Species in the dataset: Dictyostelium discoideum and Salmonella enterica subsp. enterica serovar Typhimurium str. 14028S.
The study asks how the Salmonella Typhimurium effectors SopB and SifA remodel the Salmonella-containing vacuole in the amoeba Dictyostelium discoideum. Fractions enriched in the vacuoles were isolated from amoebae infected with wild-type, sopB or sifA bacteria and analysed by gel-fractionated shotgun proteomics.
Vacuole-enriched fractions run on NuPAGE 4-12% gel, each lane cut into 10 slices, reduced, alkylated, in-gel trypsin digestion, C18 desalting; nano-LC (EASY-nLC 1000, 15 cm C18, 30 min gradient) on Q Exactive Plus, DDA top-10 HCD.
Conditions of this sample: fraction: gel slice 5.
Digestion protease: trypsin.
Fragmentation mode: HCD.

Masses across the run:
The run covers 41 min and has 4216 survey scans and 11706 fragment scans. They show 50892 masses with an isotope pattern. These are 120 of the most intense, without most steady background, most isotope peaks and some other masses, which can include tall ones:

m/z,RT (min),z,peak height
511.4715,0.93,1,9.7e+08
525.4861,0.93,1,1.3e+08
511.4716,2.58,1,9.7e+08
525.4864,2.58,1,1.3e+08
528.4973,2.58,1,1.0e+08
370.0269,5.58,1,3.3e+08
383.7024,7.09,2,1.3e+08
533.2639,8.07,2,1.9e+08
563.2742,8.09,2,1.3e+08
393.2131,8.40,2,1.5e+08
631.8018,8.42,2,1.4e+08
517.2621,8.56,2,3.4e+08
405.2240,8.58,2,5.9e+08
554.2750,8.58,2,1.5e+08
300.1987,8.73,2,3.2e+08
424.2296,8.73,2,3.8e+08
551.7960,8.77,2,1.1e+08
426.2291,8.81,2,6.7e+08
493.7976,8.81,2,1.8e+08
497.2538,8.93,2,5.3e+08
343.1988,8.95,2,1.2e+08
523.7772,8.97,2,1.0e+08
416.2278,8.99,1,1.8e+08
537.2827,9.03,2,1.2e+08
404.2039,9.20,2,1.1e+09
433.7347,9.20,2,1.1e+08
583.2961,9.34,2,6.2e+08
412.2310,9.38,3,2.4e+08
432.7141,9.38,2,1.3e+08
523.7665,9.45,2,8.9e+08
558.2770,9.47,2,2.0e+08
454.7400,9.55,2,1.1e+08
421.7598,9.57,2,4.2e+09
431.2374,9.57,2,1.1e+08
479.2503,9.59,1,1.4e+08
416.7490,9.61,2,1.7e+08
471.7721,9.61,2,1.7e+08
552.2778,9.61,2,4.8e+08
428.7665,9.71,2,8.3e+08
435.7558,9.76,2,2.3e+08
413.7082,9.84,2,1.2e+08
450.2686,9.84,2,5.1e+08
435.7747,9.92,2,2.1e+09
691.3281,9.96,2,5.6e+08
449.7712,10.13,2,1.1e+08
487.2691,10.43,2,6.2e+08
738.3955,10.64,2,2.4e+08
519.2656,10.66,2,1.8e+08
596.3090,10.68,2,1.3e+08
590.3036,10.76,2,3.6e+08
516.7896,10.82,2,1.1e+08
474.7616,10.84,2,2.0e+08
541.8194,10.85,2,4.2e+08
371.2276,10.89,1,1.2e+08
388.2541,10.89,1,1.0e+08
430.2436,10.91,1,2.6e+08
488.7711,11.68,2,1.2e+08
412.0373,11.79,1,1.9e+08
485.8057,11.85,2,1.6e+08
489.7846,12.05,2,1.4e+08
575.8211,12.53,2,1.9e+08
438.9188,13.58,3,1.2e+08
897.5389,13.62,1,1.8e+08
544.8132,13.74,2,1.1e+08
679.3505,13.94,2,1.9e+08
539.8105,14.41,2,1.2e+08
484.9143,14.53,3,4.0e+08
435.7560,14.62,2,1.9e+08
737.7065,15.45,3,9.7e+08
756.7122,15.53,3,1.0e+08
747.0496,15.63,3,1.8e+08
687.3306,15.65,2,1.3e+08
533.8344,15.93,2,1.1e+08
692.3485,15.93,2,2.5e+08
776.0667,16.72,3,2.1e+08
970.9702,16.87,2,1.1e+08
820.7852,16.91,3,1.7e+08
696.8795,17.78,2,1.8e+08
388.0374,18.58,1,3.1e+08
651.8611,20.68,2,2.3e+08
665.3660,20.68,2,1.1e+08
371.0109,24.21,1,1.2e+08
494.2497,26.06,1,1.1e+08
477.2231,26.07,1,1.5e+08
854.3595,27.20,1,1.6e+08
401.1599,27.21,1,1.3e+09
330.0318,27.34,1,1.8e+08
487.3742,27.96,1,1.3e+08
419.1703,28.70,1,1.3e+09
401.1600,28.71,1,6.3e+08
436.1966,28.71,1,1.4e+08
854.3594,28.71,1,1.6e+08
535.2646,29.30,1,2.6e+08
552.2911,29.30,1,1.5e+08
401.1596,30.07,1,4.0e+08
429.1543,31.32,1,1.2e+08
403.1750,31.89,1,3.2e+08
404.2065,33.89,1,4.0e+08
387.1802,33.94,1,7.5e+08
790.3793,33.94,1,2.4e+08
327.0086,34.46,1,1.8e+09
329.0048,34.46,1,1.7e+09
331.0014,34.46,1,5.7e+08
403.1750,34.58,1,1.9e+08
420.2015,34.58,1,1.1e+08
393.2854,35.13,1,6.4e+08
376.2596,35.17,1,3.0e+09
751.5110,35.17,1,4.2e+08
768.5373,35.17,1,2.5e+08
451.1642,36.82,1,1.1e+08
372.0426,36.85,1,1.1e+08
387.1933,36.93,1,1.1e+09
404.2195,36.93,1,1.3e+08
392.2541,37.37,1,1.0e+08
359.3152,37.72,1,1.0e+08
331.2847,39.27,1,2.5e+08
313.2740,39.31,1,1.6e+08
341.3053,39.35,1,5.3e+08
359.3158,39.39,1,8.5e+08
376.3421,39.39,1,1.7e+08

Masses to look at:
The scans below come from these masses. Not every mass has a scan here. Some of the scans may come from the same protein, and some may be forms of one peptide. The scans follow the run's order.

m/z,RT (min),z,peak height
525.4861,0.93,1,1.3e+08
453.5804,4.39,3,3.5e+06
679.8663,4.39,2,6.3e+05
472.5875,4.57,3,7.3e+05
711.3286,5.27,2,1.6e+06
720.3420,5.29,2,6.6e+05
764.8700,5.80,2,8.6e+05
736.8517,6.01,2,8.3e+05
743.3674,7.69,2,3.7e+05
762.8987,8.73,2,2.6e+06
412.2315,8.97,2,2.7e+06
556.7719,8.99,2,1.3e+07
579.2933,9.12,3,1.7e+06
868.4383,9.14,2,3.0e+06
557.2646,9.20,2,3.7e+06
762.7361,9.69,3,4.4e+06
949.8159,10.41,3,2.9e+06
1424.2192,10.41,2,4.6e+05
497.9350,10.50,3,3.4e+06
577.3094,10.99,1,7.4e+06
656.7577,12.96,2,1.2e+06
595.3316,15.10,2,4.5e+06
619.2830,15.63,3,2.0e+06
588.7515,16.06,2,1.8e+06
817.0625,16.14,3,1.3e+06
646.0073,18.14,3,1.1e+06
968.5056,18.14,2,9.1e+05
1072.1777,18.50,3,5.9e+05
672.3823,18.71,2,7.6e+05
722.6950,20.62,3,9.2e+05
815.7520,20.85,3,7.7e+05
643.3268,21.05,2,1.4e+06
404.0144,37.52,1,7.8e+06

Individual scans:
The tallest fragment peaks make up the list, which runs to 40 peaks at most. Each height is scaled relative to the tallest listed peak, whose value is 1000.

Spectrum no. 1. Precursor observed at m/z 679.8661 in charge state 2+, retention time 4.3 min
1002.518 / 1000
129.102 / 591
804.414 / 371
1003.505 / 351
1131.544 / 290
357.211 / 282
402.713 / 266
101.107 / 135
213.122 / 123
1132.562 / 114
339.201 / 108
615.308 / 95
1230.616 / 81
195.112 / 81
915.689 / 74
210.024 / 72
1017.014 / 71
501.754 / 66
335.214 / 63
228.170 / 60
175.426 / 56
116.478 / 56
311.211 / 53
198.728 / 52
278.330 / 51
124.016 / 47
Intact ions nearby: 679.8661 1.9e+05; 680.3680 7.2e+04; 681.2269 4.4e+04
Annotation: 804.414 [y7]; 402.713 [y7²⁺]; 1002.518 [y9 +PT]; 501.754 [y9²⁺]; 1131.544 [y10 +E]; 1230.616 [y11 +V]; 228.170 [b2 +KV]; 357.211 [b3 +E]; 339.201 [b3-H2O]; 101.107 [a1]
Candidates: {"KVEPTPTTTTQR": "90%"}
From: Uncharacterized transmembrane protein DDB_G0282483 (DDB_G0282483, Q54SG3)

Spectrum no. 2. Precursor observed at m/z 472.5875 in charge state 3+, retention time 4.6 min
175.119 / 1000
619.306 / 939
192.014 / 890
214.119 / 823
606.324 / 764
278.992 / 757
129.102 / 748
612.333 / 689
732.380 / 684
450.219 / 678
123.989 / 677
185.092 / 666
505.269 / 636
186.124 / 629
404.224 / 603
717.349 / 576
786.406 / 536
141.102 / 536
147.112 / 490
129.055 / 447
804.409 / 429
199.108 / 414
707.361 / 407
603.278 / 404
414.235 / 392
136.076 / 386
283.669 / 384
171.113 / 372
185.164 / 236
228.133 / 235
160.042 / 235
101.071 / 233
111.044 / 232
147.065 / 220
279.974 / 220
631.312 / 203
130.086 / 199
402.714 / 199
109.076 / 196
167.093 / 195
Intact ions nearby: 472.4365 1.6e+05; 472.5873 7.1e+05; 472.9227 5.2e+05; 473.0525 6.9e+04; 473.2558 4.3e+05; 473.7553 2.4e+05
Annotation: 175.119 [y1 +R]; 404.224 [y3 +TQ]; 505.269 [y4 +T]; 606.324 [y5 +T]; 707.361 [y6 +T]; 804.409 [y7 +P]; 402.714 [y7²⁺]; 186.124 [b1 +(cam)-K]; 414.235 [b3 +VE]; 612.333 [b5 +PT]; 786.406 [y7-H2O]; 199.108 [b3-NH3²⁺]; 101.071 [Q immonium]
Candidates: {"(cam)-KVEPTPTTTTQR": "35%", "KVE(cam)PTPTTTTQR": "35%", "K(cam)VEPTPTTTTQR": "15%", "none of these": "15%"}
From: Uncharacterized transmembrane protein DDB_G0282483 (DDB_G0282483, Q54SG3)

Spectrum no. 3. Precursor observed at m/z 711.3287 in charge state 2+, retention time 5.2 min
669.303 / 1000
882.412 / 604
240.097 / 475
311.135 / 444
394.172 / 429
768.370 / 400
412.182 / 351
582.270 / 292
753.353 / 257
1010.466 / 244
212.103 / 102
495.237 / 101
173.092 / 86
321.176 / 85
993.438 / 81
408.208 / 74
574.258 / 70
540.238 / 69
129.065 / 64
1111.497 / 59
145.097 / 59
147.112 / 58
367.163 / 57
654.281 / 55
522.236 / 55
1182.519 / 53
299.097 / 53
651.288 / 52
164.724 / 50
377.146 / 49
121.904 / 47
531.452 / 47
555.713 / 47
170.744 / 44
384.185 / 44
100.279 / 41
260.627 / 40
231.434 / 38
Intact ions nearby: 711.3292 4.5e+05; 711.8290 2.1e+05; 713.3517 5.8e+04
Annotation: 147.112 [y1 +K]; 321.176 [y3 +SS]; 408.208 [y4 +S]; 495.237 [y5 +S]; 582.270 [y6 +S]; 669.303 [y7 +S]; 768.370 [y8 +V]; 882.412 [y9 +N]; 1010.466 [y10 +Q]; 240.097 [b2 +(pyro)-QQ]; 311.135 [b3 +A]; 412.182 [b4 +T]; 540.238 [b5 +Q]; 654.281 [b6 +N]; 753.353 [b7 +V]; 651.288 [y7-H2O]; 993.438 [y10-NH3]; 394.172 [b4-H2O]; 522.236 [b5-H2O]; 212.103 [a2]; 384.185 [a4]; 145.097 [int AT-CO]; 173.092 [int AT]
Candidates: {"(pyro)-QQATQNVSSSSSSK": "99%"}
From: Uncharacterized transmembrane protein DDB_G0282483 (DDB_G0282483, Q54SG3)

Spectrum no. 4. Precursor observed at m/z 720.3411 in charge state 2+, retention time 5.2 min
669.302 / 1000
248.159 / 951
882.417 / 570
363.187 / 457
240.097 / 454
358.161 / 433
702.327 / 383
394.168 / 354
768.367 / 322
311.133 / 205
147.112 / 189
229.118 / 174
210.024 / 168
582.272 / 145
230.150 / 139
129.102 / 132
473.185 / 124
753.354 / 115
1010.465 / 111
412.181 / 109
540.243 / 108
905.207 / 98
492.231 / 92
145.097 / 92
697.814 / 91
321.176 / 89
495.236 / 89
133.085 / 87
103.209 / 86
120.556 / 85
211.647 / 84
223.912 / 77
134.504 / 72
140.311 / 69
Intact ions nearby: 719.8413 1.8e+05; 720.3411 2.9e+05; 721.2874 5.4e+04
Annotation: 147.112 [y1 +K]; 321.176 [y3 +SS]; 495.236 [y5 +SS]; 582.272 [y6 +S]; 669.302 [y7 +S]; 768.367 [y8 +V]; 882.417 [y9 +N]; 1010.465 [y10 +Q]; 129.102 [y1-H2O]; 240.097 [b2-NH3]; 311.133 [b3-NH3]; 412.181 [b4-NH3]; 540.243 [b5-NH3]; 753.354 [b7-NH3]
Candidates: {"QQATQNVSSSSSSK via the M+1 peak": "98%"}
From: Uncharacterized transmembrane protein DDB_G0282483 (DDB_G0282483, Q54SG3)

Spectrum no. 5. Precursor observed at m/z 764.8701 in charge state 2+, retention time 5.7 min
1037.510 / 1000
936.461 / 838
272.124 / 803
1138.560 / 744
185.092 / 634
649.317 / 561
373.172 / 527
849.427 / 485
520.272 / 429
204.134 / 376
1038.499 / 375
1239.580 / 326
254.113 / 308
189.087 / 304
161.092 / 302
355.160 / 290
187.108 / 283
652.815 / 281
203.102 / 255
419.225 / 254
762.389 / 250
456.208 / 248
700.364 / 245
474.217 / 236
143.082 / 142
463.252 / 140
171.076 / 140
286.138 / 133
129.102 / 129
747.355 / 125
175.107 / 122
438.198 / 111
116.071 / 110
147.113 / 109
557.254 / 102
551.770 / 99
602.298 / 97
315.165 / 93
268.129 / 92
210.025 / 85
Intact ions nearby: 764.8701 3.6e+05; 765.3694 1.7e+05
Annotation: 204.134 [y1 +K(cam)]; 419.225 [y3 +SQ]; 520.272 [y4 +T]; 649.317 [y5 +E]; 849.427 [y7 +SI]; 936.461 [y8 +S]; 1037.510 [y9 +T]; 1138.560 [y10 +T]; 189.087 [b2 +ST]; 187.108 [y1-NH3]; 315.165 [y2-NH3]; 171.076 [b2-H2O]; 272.124 [b3-H2O]; 373.172 [b4-H2O]; 474.217 [b5-H2O]; 161.092 [a2]; 175.107 [int TT-CO]; 185.092 [int TT-H2O]; 203.102 [int TT]
Candidates: {"STTTTTSSIETSQK(cam)": "65%", "none of these": "35%"}
From: Uncharacterized protein (DDB_G0290371, Q54G71), if the peptide is right

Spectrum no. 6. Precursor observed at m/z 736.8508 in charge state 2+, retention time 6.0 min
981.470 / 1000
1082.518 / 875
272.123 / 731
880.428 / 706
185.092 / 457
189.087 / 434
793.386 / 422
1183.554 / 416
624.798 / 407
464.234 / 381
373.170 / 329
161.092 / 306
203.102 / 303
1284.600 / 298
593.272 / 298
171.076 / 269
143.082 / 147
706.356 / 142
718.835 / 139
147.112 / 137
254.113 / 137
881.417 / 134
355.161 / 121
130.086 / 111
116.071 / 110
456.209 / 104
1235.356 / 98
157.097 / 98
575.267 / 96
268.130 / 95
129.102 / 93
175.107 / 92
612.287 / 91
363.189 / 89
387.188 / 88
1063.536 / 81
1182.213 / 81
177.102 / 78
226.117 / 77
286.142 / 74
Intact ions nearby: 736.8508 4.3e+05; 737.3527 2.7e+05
Annotation: 147.112 [y1 +K]; 363.189 [y3 +SQ(deam)]; 464.234 [y4 +T]; 706.356 [y6 +IE]; 793.386 [y7 +S]; 981.470 [y9 +TS]; 1082.518 [y10 +T]; 1183.554 [y11 +T]; 1284.600 [y12 +T]; 189.087 [b2 +ST]; 593.272 [b6]; 880.428 [b9 +SSI]; 129.102 [y1-H2O]; 130.086 [y1-NH3]; 171.076 [b2-H2O]; 272.123 [b3-H2O]; 373.170 [b4-H2O]; 575.267 [b6-H2O]; 161.092 [a2]; 175.107 [int TT-CO]; 185.092 [int TT-H2O]; 203.102 [int TT]
Candidates: {"STTTTTSSIETSQ(deam)K": "98%"}
From: Uncharacterized protein (DDB_G0290371, Q54G71)

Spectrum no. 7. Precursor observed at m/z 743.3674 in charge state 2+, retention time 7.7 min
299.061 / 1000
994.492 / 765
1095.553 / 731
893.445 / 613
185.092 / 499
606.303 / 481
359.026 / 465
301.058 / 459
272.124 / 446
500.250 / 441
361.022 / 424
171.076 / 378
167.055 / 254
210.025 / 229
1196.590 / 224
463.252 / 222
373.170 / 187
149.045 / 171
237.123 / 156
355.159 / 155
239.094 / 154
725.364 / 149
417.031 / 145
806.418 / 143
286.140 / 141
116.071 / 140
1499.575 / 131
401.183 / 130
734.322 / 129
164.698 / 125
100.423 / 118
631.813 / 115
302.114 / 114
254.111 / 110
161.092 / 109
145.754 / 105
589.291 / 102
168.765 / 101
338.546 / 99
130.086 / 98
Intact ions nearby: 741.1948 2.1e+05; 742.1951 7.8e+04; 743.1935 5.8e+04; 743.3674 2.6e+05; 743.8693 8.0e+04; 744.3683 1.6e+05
Against scan 6, this peptide measures about 13.03 Da heavier. Shifted by that mass: scan 6's y7 to 806.418, y9 to 994.492, y10 to 1095.553, y11 to 1196.590.
Annotation: 463.252 [y4]; 606.303 [y5 +E(me)]; 806.418 [y7 +SI]; 893.445 [y8 +S]; 994.492 [y9 +T]; 1095.553 [y10 +T]; 1196.590 [y11 +T]; 130.086 [y1-NH3]; 171.076 [b2-H2O]; 272.124 [b3-H2O]; 373.170 [b4-H2O]; 161.092 [a2]
Candidates: {"STTTTTSSIE(me)TSQK": "90%"}
From: Uncharacterized protein (DDB_G0290371, Q54G71)

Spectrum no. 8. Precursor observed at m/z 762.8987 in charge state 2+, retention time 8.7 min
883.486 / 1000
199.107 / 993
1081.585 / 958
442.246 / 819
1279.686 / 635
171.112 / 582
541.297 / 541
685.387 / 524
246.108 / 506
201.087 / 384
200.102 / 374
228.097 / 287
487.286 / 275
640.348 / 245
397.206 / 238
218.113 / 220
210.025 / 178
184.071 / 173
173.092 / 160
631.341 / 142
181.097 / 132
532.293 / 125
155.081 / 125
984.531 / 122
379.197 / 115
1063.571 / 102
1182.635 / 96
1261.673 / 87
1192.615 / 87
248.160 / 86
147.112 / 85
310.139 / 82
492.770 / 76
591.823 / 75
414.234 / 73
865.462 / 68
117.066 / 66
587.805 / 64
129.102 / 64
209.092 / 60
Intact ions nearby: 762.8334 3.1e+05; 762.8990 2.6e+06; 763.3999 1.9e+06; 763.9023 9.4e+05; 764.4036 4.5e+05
Annotation: 147.112 [y1 +K]; 248.160 [y2 +T]; 487.286 [y5 +PAA]; 685.387 [y7 +PT]; 883.486 [y9 +PT]; 442.246 [y9²⁺]; 984.531 [y10 +T]; 492.770 [y10²⁺]; 1081.585 [y11 +P]; 541.297 [y11²⁺]; 1182.635 [y12 +T]; 591.823 [y12²⁺]; 1279.686 [y13 +P]; 640.348 [y13²⁺]; 246.108 [b2 +(cam)-ST]; 129.102 [y1-H2O]; 1063.571 [y11-H2O]; 532.293 [y11-H2O²⁺]; 1261.673 [y13-H2O]; 631.341 [y13-H2O²⁺]; 228.097 [b2-H2O]; 117.066 [a1]; 218.113 [a2]; 155.081 [int AT-H2O]; 171.112 [int TP-CO]; 173.092 [int AT]; 181.097 [int TP-H2O]; 199.107 [int TP]; 397.206 [int TPTP]
Candidates: {"(cam)-STPTPTPTPTPAATK": "60%", "none of these": "40%"}
From: Uncharacterized transmembrane protein DDB_G0282483 (DDB_G0282483, Q54SG3), if the peptide is right

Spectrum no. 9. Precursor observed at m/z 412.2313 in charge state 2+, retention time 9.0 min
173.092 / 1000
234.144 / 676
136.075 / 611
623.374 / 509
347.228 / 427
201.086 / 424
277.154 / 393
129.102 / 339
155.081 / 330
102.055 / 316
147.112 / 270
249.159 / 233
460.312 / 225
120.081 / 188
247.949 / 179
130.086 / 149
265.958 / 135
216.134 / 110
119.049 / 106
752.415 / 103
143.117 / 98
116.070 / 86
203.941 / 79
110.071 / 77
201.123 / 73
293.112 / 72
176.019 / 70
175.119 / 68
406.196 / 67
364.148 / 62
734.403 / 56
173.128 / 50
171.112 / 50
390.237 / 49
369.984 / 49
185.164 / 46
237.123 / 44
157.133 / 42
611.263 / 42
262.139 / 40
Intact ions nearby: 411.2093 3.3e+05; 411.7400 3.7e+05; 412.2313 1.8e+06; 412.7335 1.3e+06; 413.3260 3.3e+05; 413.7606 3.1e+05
Annotation: 147.112 [y1 +K]; 234.144 [y2 +S]; 347.228 [y3 +I]; 460.312 [y4 +L]; 623.374 [y5 +Y]; 752.415 [y6 +E]; 201.086 [b2 +AE]; 364.148 [b3 +Y]; 129.102 [y1-H2O]; 130.086 [y1-NH3]; 216.134 [y2-H2O]; 734.403 [y6-H2O]; 173.092 [a2]; 173.128 [int IS-CO]; 201.123 [int IS]; 249.159 [int YL-CO]; 277.154 [int YL]; 293.112 [int EY]; 390.237 [int YLI]; 406.196 [int EYL]; 102.055 [E immonium]; 136.075 [Y immonium]
Candidates: {"AEYLISK": "95%"}
From: Uncharacterized protein (DDB_G0270378, Q55BT0)

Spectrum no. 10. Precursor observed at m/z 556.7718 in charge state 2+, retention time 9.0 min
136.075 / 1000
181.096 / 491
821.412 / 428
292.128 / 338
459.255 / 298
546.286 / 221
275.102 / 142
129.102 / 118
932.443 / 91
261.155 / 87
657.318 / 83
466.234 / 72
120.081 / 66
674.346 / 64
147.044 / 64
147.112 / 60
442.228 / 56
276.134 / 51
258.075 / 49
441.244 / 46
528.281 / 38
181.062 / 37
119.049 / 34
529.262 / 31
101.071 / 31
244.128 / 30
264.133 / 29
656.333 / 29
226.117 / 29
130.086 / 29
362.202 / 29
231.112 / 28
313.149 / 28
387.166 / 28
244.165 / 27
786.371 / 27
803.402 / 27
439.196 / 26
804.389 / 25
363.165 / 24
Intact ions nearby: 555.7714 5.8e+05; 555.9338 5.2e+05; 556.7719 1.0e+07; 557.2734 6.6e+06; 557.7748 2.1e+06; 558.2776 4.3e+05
Annotation: 147.112 [y1 +K]; 261.155 [y2 +N]; 362.202 [y3 +T]; 459.255 [y4 +P]; 546.286 [y5 +S]; 674.346 [y6 +Q]; 821.412 [y7 +F]; 292.128 [b2 +YQ]; 439.196 [b3 +F]; 129.102 [y1-H2O]; 130.086 [y1-NH3]; 244.128 [y2-NH3]; 441.244 [y4-H2O]; 442.228 [y4-NH3]; 528.281 [y5-H2O]; 529.262 [y5-NH3]; 656.333 [y6-H2O]; 657.318 [y6-NH3]; 803.402 [y7-H2O]; 804.389 [y7-NH3]; 932.443 [y8-NH3]; 466.234 [y8-H2O²⁺]; 275.102 [b2-NH3]; 264.133 [a2]; 276.134 [int QF]; 313.149 [int QSP]; 363.165 [int FQS]; 101.071 [Q immonium]; 120.081 [F immonium]; 136.075 [Y immonium]
Candidates: {"YQFQSPTNK": "99%"}
From: Uncharacterized protein (DDB_G0290371, Q54G71)

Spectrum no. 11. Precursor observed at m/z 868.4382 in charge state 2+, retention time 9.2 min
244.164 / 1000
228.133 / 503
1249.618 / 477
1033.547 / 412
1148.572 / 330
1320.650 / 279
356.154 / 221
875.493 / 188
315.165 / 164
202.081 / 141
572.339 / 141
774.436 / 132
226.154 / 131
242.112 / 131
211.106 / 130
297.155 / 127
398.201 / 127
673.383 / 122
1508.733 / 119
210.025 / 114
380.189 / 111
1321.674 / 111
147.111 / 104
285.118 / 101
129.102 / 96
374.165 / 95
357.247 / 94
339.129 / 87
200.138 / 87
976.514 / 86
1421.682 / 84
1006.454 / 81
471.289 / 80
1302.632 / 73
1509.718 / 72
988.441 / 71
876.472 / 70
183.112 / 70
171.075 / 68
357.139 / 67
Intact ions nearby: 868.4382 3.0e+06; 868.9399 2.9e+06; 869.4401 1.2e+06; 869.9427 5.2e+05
Annotation: 147.111 [y1 +K]; 244.164 [y2 +P]; 357.247 [y3 +I]; 471.289 [y4 +N]; 572.339 [y5 +T]; 673.383 [y6 +T]; 774.436 [y7 +T]; 1033.547 [y10 +GTT]; 1148.572 [y11 +D]; 1249.618 [y12 +T]; 1320.650 [y13 +A]; 1508.733 [y15 +ST]; 228.133 [b2 +IN]; 315.165 [b3 +S]; 129.102 [y1-H2O]; 226.154 [y2-H2O]; 211.106 [b2-NH3]; 297.155 [b3-H2O]; 398.201 [b4-H2O]; 200.138 [a2]; 202.081 [int NS]; 374.165 [int NSTA]
Candidates: {"INSTATDGTTTTTNIPK": "99%"}
From: Uncharacterized transmembrane protein DDB_G0282483 (DDB_G0282483, Q54SG3)

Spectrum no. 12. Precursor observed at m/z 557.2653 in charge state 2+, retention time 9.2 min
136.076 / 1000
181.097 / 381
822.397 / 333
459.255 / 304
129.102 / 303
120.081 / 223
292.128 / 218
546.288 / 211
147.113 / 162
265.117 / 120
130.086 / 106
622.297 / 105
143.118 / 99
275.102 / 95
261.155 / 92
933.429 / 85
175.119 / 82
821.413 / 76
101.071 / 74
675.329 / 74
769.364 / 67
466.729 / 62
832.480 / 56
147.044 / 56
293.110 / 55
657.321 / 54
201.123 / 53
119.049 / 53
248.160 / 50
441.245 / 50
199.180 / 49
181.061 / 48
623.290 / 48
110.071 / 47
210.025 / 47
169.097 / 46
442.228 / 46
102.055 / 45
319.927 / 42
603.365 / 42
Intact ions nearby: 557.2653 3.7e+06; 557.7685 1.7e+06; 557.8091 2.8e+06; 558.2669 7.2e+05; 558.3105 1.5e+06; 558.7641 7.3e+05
Compared with scan 10, the neutral mass is about 0.99 Da heavier. Shared peaks include that scan's b2, y1, y2, y4 and y5. Moved by the same mass: that scan's y6 to 675.329, y7 to 822.397.
Annotation: 147.113 [y1 +K]; 261.155 [y2 +N]; 459.255 [y4 +PT]; 546.288 [y5 +S]; 675.329 [y6 +Q(deam)]; 822.397 [y7 +F]; 292.128 [b2 +YQ]; 129.102 [y1-H2O]; 130.086 [y1-NH3]; 441.245 [y4-H2O]; 442.228 [y4-NH3]; 657.321 [y6-H2O]; 933.429 [y8-NH3]; 466.729 [y8-H2O²⁺]; 275.102 [b2-NH3]; 101.071 [Q immonium]; 120.081 [F immonium]; 136.076 [Y immonium]
Candidates: {"YQFQ(deam)SPTNK": "99%"}
From: Uncharacterized protein (DDB_G0290371, Q54G71)

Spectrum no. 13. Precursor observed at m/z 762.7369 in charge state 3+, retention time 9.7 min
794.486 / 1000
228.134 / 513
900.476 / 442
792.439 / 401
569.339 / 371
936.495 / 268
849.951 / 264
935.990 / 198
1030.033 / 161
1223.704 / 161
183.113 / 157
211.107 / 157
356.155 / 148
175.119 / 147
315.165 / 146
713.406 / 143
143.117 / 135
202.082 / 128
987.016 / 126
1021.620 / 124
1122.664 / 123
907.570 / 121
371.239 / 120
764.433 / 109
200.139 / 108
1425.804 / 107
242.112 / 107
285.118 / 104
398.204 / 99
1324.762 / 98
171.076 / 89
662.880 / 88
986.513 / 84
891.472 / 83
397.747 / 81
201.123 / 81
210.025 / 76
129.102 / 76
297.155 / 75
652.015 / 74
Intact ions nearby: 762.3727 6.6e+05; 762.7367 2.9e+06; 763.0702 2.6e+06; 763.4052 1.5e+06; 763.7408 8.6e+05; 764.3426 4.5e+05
Compared with scan 11, this peptide measures about 550.33 Da heavier. Shared peaks include that scan's b2 and b3. Shifted by that mass: scan 11's y2 to 794.486 (y7 here), y3 to 907.570 (y8 here), y4 to 1021.620 (y9 here), y5 to 1122.664 (y10 here), y6 to 1223.704 (y11 here).
Annotation: 175.119 [y1 +R]; 371.239 [y3 +PV]; 569.339 [y5 +PT]; 794.486 [y7 +PK]; 397.747 [y7²⁺]; 907.570 [y8 +I]; 1021.620 [y9 +N]; 1122.664 [y10 +T]; 1223.704 [y11 +T]; 1324.762 [y12 +T]; 662.880 [y12²⁺]; 1425.804 [y13 +T]; 713.406 [y13²⁺]; 792.439 [y15²⁺ +GT]; 849.951 [y16²⁺ +D]; 900.476 [y17²⁺ +T]; 935.990 [y18²⁺ +A]; 986.513 [y19²⁺ +T]; 1030.033 [y20²⁺ +S]; 228.134 [b2 +IN]; 315.165 [b3 +S]; 891.472 [y17-H2O²⁺]; 211.107 [b2-NH3]; 297.155 [b3-H2O]; 398.204 [b4-H2O]; 200.139 [a2]; 202.082 [int NS]; 936.495 [y18²⁺+i]; 987.016 [y19²⁺+i]
Candidates: {"INSTATDGTTTTTNIPKPTPVR": "99%"}
From: Uncharacterized transmembrane protein DDB_G0282483 (DDB_G0282483, Q54SG3)

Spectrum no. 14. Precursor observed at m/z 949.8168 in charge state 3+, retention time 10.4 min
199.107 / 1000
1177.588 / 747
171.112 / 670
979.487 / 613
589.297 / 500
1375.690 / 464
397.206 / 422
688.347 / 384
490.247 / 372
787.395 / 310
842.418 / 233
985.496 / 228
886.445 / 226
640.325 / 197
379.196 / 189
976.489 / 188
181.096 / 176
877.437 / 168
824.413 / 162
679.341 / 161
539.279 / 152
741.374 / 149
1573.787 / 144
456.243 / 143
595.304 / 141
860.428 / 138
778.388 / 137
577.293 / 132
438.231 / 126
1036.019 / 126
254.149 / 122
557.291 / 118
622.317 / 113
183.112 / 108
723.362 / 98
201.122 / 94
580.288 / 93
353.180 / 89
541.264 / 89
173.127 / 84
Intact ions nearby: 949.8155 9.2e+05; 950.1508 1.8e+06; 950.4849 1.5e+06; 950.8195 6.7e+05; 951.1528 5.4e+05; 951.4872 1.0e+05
Annotation: 979.487 [y9]; 490.247 [y9²⁺]; 1177.588 [y11 +PT]; 589.297 [y11²⁺]; 1375.690 [y13 +PT]; 688.347 [y13²⁺]; 1573.787 [y15 +PT]; 787.395 [y15²⁺]; 886.445 [y17²⁺ +PT]; 985.496 [y19²⁺ +PT]; 1036.019 [y20²⁺ +T]; 201.122 [b2 +VT]; 580.288 [y11-H2O²⁺]; 679.341 [y13-H2O²⁺]; 778.388 [y15-H2O²⁺]; 877.437 [y17-H2O²⁺]; 976.489 [y19-H2O²⁺]; 183.112 [b2-H2O]; 254.149 [b3-H2O]; 456.243 [b5-H2O]; 557.291 [b6-H2O]; 860.428 [b9-H2O]; 173.127 [a2]; 171.112 [int TP-CO]; 181.096 [int TP-H2O]; 199.107 [int TP]; 397.206 [int TPTP]; 595.304 [int PTPTPT]
Candidates: {"VTATTTTTTPTPTPTPTPTPTTTTTTEK": "90%"}
From: Uncharacterized transmembrane protein DDB_G0282483 (DDB_G0282483, Q54SG3)

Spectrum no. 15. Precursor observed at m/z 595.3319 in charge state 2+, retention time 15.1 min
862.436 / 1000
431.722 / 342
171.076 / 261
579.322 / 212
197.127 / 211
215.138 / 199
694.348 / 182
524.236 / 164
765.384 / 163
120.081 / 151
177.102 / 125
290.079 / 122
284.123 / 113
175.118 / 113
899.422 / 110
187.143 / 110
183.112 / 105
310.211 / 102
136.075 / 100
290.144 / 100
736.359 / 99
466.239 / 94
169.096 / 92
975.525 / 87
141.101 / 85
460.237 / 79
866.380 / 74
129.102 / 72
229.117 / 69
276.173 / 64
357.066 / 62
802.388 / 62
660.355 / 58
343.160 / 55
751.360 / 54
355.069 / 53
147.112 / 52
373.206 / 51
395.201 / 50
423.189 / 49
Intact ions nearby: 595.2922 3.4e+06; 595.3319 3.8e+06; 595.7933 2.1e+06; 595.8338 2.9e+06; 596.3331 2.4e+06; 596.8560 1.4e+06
Annotation: 175.118 [y1 +R]; 395.201 [y3 +YG]; 466.239 [y4 +A]; 579.322 [y5 +L]; 694.348 [y6 +D]; 765.384 [y7 +A]; 862.436 [y8 +P]; 431.722 [y8²⁺]; 975.525 [y9 +I]; 215.138 [b2 +LT]; 197.127 [b2-H2O]; 310.211 [b3-H2O]; 187.143 [a2]; 141.101 [int PA-CO]; 169.096 [int PA]; 229.117 [int DL]; 284.123 [int PAD]; 136.075 [Y immonium]
Candidates: {"LTIPADLAYGR": "99%"}
From: FK506-binding protein 4 (fkbp4, Q54NB6)

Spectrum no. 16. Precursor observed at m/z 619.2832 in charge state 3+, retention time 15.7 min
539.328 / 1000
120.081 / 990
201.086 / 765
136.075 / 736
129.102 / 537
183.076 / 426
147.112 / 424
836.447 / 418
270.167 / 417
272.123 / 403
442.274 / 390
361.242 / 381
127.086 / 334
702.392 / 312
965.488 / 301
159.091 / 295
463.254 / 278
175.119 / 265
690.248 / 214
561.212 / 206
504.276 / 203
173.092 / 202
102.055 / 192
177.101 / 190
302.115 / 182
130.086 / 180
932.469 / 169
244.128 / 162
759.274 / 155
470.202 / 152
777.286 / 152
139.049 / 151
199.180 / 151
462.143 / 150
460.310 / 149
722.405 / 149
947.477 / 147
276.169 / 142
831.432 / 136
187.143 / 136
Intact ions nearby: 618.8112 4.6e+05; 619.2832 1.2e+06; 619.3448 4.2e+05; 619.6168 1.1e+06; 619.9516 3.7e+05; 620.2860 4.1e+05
Annotation: nothing assigned
Candidates: unknown

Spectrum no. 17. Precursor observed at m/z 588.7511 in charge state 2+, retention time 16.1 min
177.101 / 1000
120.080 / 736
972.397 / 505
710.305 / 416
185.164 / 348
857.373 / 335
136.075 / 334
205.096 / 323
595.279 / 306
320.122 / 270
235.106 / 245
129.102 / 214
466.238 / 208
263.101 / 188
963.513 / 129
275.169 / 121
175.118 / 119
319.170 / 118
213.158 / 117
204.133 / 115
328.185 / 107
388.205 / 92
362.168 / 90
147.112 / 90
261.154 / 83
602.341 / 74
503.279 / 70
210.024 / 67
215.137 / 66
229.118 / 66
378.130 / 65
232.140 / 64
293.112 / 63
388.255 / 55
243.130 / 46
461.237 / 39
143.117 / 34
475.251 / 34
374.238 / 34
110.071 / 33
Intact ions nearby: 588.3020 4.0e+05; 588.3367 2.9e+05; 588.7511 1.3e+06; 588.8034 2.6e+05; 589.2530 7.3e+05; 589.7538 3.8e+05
Annotation: 175.118 [y1 +R]; 232.140 [y2 +G]; 319.170 [y3 +S]; 466.238 [y4 +F]; 595.279 [y5 +E]; 710.305 [y6 +D]; 857.373 [y7 +F]; 972.397 [y8 +D]; 205.096 [b2 +GF]; 320.122 [b3 +D]; 177.101 [a2]; 235.106 [int FS]; 263.101 [int FD]; 378.130 [int DFD]; 120.080 [F immonium]
Candidates: {"GFDFDEFSGR": "99%"}
From: Uncharacterized protein (DDB_G0270378, Q55BT0)

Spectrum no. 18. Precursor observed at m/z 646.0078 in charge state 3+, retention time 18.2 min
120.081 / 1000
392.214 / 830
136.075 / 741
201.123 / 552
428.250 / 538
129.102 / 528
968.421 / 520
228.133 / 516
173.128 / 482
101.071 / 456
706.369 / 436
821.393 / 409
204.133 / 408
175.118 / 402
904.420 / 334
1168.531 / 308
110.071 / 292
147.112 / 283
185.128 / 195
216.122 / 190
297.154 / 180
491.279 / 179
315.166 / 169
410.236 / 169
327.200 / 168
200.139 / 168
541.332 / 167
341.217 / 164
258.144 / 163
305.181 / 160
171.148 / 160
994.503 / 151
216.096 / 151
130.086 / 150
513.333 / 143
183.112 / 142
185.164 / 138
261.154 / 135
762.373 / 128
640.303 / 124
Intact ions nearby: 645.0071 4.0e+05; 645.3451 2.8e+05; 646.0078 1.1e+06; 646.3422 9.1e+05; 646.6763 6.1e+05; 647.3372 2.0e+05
Annotation: 147.112 [y1 +K]; 204.133 [y2 +G]; 305.181 [y3 +T]; 392.214 [y4 +S]; 491.279 [y5 +V]; 706.369 [y7 +SQ]; 821.393 [y8 +D]; 968.421 [y9 +M(ox)]; 1168.531 [y11 +SL]; 201.123 [b2 +LS]; 428.250 [b4 +LN]; 541.332 [b5 +L]; 129.102 [y1-H2O]; 130.086 [y1-NH3]; 640.303 [y12-NH3²⁺]; 183.112 [b2-H2O]; 410.236 [b4-H2O]; 173.128 [a2]; 513.333 [a5]; 200.139 [int LN-CO]; 216.096 [int QS]; 228.133 [int LN]; 297.154 [int SLN-H2O]; 315.166 [int SLN]; 327.200 [int NLV]; 341.217 [int LNL]; 101.071 [Q immonium]
Candidates: {"LSLNLVQSLM(ox)DSQVSTGK": "95%"}
From: Uncharacterized protein (DDB_G0290371, Q54G71)

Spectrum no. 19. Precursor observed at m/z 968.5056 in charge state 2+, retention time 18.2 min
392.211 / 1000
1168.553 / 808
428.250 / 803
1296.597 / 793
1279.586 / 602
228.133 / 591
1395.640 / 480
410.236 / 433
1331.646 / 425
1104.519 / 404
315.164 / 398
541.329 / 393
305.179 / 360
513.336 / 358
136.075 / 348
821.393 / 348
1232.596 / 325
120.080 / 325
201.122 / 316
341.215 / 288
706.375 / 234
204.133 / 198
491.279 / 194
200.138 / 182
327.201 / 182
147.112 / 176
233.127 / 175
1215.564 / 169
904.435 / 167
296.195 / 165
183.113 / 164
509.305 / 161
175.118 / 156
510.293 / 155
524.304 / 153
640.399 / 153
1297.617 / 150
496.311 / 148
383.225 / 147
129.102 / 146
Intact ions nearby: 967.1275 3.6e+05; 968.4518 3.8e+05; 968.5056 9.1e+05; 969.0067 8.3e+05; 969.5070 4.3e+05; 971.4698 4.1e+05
Same neutral mass as scan 18, at another charge and at about the same time. The peaks in common include scan 18's y1, y2, y3, y4, y5, y7, y8 and y11.
Annotation: 147.112 [y1 +K]; 204.133 [y2 +G]; 305.179 [y3 +T]; 392.211 [y4 +S]; 491.279 [y5 +V]; 706.375 [y7 +SQ]; 821.393 [y8 +D]; 1168.553 [y11 +SLM(ox)]; 1296.597 [y12 +Q]; 201.122 [b2 +LS]; 428.250 [b4 +LN]; 541.329 [b5 +L]; 640.399 [b6 +V]; 129.102 [y1-H2O]; 904.435 [y9-CH4SO]; 1232.596 [y12-CH4SO]; 1279.586 [y12-NH3]; 183.113 [b2-H2O]; 296.195 [b3-H2O]; 410.236 [b4-H2O]; 524.304 [b5-NH3]; 513.336 [a5]; 200.138 [int LN-CO]; 228.133 [int LN]; 315.164 [int SLN]; 327.201 [int NLV]; 341.215 [int LNL]
Candidates: {"LSLNLVQSLM(ox)DSQVSTGK": "99%"}
From: Uncharacterized protein (DDB_G0290371, Q54G71)

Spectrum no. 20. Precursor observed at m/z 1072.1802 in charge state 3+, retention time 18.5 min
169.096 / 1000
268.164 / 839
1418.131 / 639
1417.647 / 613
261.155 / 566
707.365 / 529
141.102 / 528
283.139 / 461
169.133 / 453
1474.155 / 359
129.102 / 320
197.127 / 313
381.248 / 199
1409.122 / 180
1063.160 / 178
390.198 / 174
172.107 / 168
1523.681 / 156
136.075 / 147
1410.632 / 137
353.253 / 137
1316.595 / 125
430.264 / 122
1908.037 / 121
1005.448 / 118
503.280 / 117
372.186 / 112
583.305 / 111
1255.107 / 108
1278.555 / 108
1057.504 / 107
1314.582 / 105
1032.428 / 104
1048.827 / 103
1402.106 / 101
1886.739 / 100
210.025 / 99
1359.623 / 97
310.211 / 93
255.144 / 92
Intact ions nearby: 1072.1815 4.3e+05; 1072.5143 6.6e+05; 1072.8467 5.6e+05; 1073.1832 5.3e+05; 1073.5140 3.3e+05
Annotation: nothing assigned
Candidates: no peptide assigned

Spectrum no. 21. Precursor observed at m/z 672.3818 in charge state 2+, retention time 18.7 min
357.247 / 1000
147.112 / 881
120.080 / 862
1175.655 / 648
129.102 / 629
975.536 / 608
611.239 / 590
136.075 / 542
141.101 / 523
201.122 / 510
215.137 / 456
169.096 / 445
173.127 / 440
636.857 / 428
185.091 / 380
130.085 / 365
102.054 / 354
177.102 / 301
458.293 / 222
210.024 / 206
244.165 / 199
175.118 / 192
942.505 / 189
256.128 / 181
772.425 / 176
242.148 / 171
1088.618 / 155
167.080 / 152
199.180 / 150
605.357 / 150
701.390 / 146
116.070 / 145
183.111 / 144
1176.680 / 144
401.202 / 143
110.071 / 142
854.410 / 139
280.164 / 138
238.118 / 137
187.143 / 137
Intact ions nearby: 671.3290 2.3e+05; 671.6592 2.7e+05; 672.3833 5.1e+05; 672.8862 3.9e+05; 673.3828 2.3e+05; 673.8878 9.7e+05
Annotation: 147.112 [y1 +K]; 357.247 [y3 +PI]; 458.293 [y4 +T]; 605.357 [y5 +F]; 975.536 [y8 +EQL]; 1088.618 [y9 +I]; 1175.655 [y10 +S]; 636.857 [y11²⁺ +P]; 169.096 [b2 +AP]; 256.128 [b3 +S]; 129.102 [y1-H2O]; 130.085 [y1-NH3]; 238.118 [b3-H2O]; 141.101 [a2]; 167.080 [int PS-H2O]; 173.127 [int SI-CO]; 183.111 [int SI-H2O]; 185.091 [int PS]; 201.122 [int SI]; 242.148 [int QL]; 102.054 [E immonium]; 120.080 [F immonium]
Candidates: {"APSIEQLFTPIK": "99%"}
From: UPF0522 protein B (DDB_G0288097, Q54JE7)

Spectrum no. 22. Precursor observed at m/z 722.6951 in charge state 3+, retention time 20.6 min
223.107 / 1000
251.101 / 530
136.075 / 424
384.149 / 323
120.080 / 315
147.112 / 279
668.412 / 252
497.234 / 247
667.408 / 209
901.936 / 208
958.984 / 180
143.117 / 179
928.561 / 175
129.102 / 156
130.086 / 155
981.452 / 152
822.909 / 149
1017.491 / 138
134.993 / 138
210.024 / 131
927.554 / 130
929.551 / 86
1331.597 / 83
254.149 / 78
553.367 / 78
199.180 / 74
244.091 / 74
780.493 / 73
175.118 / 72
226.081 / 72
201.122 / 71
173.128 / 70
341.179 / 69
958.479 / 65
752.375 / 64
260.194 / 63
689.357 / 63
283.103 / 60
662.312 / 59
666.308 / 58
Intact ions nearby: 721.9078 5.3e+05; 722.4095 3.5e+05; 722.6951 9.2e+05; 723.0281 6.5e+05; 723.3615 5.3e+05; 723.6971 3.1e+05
Annotation: 147.112 [y1 +K]; 260.194 [y2 +I]; 752.375 [y6]; 1017.491 [y8 +HQ]; 1331.597 [y11 +NEA]; 666.308 [y11²⁺]; 822.909 [y14²⁺ +SLL]; 901.936 [y16²⁺ +SA]; 958.479 [y17²⁺ +L]; 251.101 [b2 +SY]; 129.102 [y1-H2O]; 130.086 [y1-NH3]; 223.107 [a2]; 173.128 [int LS-CO]; 201.122 [int LS]; 226.081 [int NE-H2O]; 244.091 [int NE]; 120.080 [F immonium]; 136.075 [Y immonium]
Candidates: {"SYLSASLLNEAHQFEESIK": "90%"}
From: Uncharacterized protein (DDB_G0270378, Q55BT0)

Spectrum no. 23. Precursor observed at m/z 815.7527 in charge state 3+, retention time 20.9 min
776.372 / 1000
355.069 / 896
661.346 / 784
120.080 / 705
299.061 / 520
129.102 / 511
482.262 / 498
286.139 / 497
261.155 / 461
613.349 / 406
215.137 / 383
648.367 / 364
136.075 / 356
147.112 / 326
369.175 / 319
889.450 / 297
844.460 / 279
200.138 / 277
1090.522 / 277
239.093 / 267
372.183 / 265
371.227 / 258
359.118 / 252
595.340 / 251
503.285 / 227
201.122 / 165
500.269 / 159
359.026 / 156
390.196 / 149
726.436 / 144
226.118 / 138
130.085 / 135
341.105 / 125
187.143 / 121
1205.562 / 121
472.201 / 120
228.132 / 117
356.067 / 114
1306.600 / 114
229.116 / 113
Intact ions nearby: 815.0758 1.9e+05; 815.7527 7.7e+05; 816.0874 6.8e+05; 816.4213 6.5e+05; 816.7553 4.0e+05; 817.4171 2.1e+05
Annotation: 147.112 [y1 +K]; 261.155 [y2 +N]; 390.196 [y3 +E]; 503.285 [y4 +L]; 661.346 [y6 +GT]; 776.372 [y7 +D]; 889.450 [y8 +I]; 1090.522 [y10 +SN]; 1205.562 [y11 +D]; 1306.600 [y12 +T]; 286.139 [b3 +LGD]; 500.269 [b5 +IT]; 613.349 [b6 +L]; 726.436 [b7 +L]; 129.102 [y1-H2O]; 130.085 [y1-NH3]; 372.183 [y3-H2O]; 482.262 [b5-H2O]; 595.340 [b6-H2O]; 187.143 [int IT-CO]; 200.138 [int LN-CO]; 201.122 [int DI-CO]; 215.137 [int IT]; 228.132 [int LN]; 229.116 [int DI]
Candidates: {"LGDITLLGELNTDSNIDGTLENK": "99%"}
From: Uncharacterized protein (DDB_G0290371, Q54G71)

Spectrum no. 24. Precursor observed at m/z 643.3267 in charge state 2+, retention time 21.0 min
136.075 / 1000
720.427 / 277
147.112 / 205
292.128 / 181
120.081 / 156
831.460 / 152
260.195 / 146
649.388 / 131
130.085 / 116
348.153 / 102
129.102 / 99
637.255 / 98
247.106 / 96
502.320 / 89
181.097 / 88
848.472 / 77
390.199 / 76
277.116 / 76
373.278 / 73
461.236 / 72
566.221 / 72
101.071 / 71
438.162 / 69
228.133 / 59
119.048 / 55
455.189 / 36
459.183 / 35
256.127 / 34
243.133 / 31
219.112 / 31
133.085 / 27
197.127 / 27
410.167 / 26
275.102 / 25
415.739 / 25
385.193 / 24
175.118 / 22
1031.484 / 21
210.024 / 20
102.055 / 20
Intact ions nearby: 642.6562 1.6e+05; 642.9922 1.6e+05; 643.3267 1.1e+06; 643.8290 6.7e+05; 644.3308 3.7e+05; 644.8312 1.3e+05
Annotation: 147.112 [y1 +K]; 260.195 [y2 +I]; 373.278 [y3 +I]; 502.320 [y4 +E]; 649.388 [y5 +F]; 720.427 [y6 +A]; 848.472 [y7 +Q]; 275.102 [b2 +(pyro)-QY]; 438.162 [b3 +Y]; 566.221 [b4 +Q]; 637.255 [b5 +A]; 129.102 [y1-H2O]; 130.085 [y1-NH3]; 831.460 [y7-NH3]; 415.739 [y7-H2O²⁺]; 247.106 [a2]; 410.167 [a3]; 219.112 [int AF]; 243.133 [int EI]; 277.116 [int FE]; 292.128 [int YQ]; 348.153 [int AFE]; 390.199 [int FEI]; 455.189 [int YYQ]; 461.236 [int AFEI]; 101.071 [Q immonium]; 102.055 [E immonium]; 120.081 [F immonium]; 136.075 [Y immonium]
Candidates: {"(pyro)-QYYQAFEIIK": "99%"}
From: Uncharacterized protein (DDB_G0270378, Q55BT0)

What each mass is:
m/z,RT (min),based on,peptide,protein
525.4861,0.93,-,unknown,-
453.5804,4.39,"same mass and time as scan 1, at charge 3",KVEPTPTTTTQR,DDB_G0282483
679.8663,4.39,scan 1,KVEPTPTTTTQR,DDB_G0282483
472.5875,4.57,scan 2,(cam)-KVEPTPTTTTQR (site uncertain),DDB_G0282483
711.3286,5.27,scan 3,(pyro)-QQATQNVSSSSSSK,DDB_G0282483
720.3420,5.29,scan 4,QQATQNVSSSSSSK via the M+1 peak,DDB_G0282483
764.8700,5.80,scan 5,STTTTTSSIETSQK(cam) (uncertain),"Uncharacterized protein (Q54G71), if the peptide is right"
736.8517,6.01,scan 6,STTTTTSSIETSQ(deam)K,Uncharacterized protein (Q54G71)
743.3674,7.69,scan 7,STTTTTSSIE(me)TSQK,Uncharacterized protein (Q54G71)
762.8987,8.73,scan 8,(cam)-STPTPTPTPTPAATK (uncertain),"DDB_G0282483, if the peptide is right"
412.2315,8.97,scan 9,AEYLISK,Uncharacterized protein (Q55BT0)
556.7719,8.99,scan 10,YQFQSPTNK,Uncharacterized protein (Q54G71)
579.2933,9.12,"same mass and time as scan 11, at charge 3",INSTATDGTTTTTNIPK,DDB_G0282483
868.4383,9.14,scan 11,INSTATDGTTTTTNIPK,DDB_G0282483
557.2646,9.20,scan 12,YQFQ(deam)SPTNK,Uncharacterized protein (Q54G71)
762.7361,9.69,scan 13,INSTATDGTTTTTNIPKPTPVR,DDB_G0282483
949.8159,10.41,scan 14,VTATTTTTTPTPTPTPTPTPTTTTTTEK,DDB_G0282483
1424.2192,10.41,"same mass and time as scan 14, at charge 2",VTATTTTTTPTPTPTPTPTPTTTTTTEK,DDB_G0282483
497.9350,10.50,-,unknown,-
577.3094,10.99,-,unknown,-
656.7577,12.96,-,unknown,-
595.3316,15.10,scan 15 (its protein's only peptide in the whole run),LTIPADLAYGR,fkbp4 (rests on one peptide)
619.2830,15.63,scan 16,unknown,-
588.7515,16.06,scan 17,GFDFDEFSGR,Uncharacterized protein (Q55BT0)
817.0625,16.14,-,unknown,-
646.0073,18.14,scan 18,LSLNLVQSLM(ox)DSQVSTGK,Uncharacterized protein (Q54G71)
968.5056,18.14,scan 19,LSLNLVQSLM(ox)DSQVSTGK,Uncharacterized protein (Q54G71)
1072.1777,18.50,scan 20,unknown,-
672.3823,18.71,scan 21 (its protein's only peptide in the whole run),APSIEQLFTPIK,DDB_G0288097 (rests on one peptide)
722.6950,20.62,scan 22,SYLSASLLNEAHQFEESIK,Uncharacterized protein (Q55BT0)
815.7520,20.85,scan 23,LGDITLLGELNTDSNIDGTLENK,Uncharacterized protein (Q54G71)
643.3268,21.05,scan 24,(pyro)-QYYQAFEIIK,Uncharacterized protein (Q55BT0)
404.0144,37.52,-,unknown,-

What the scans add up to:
- Scans 1, 2, 3, 4, 11, 13 and 14: 5 peptides of Uncharacterized transmembrane protein DDB_G0282483 (DDB_G0282483, Q54SG3). These scans cover residues 47-74, 126-147, 200-213 and 222-233 of its 375 residues. Scan 8 may belong here too.
- Scans 6, 7, 10, 12, 18, 19 and 23: 4 peptides of Uncharacterized protein (DDB_G0290371, Q54G71). These scans cover residues 134-160, 180-202 and 212-225 of its 309 residues. Scan 5 may belong here too.
- Scans 9, 17, 22 and 24: 4 peptides of Uncharacterized protein (DDB_G0270378, Q55BT0). These scans cover residues 115-121, 154-163, 373-382 and 399-417 of its 531 residues.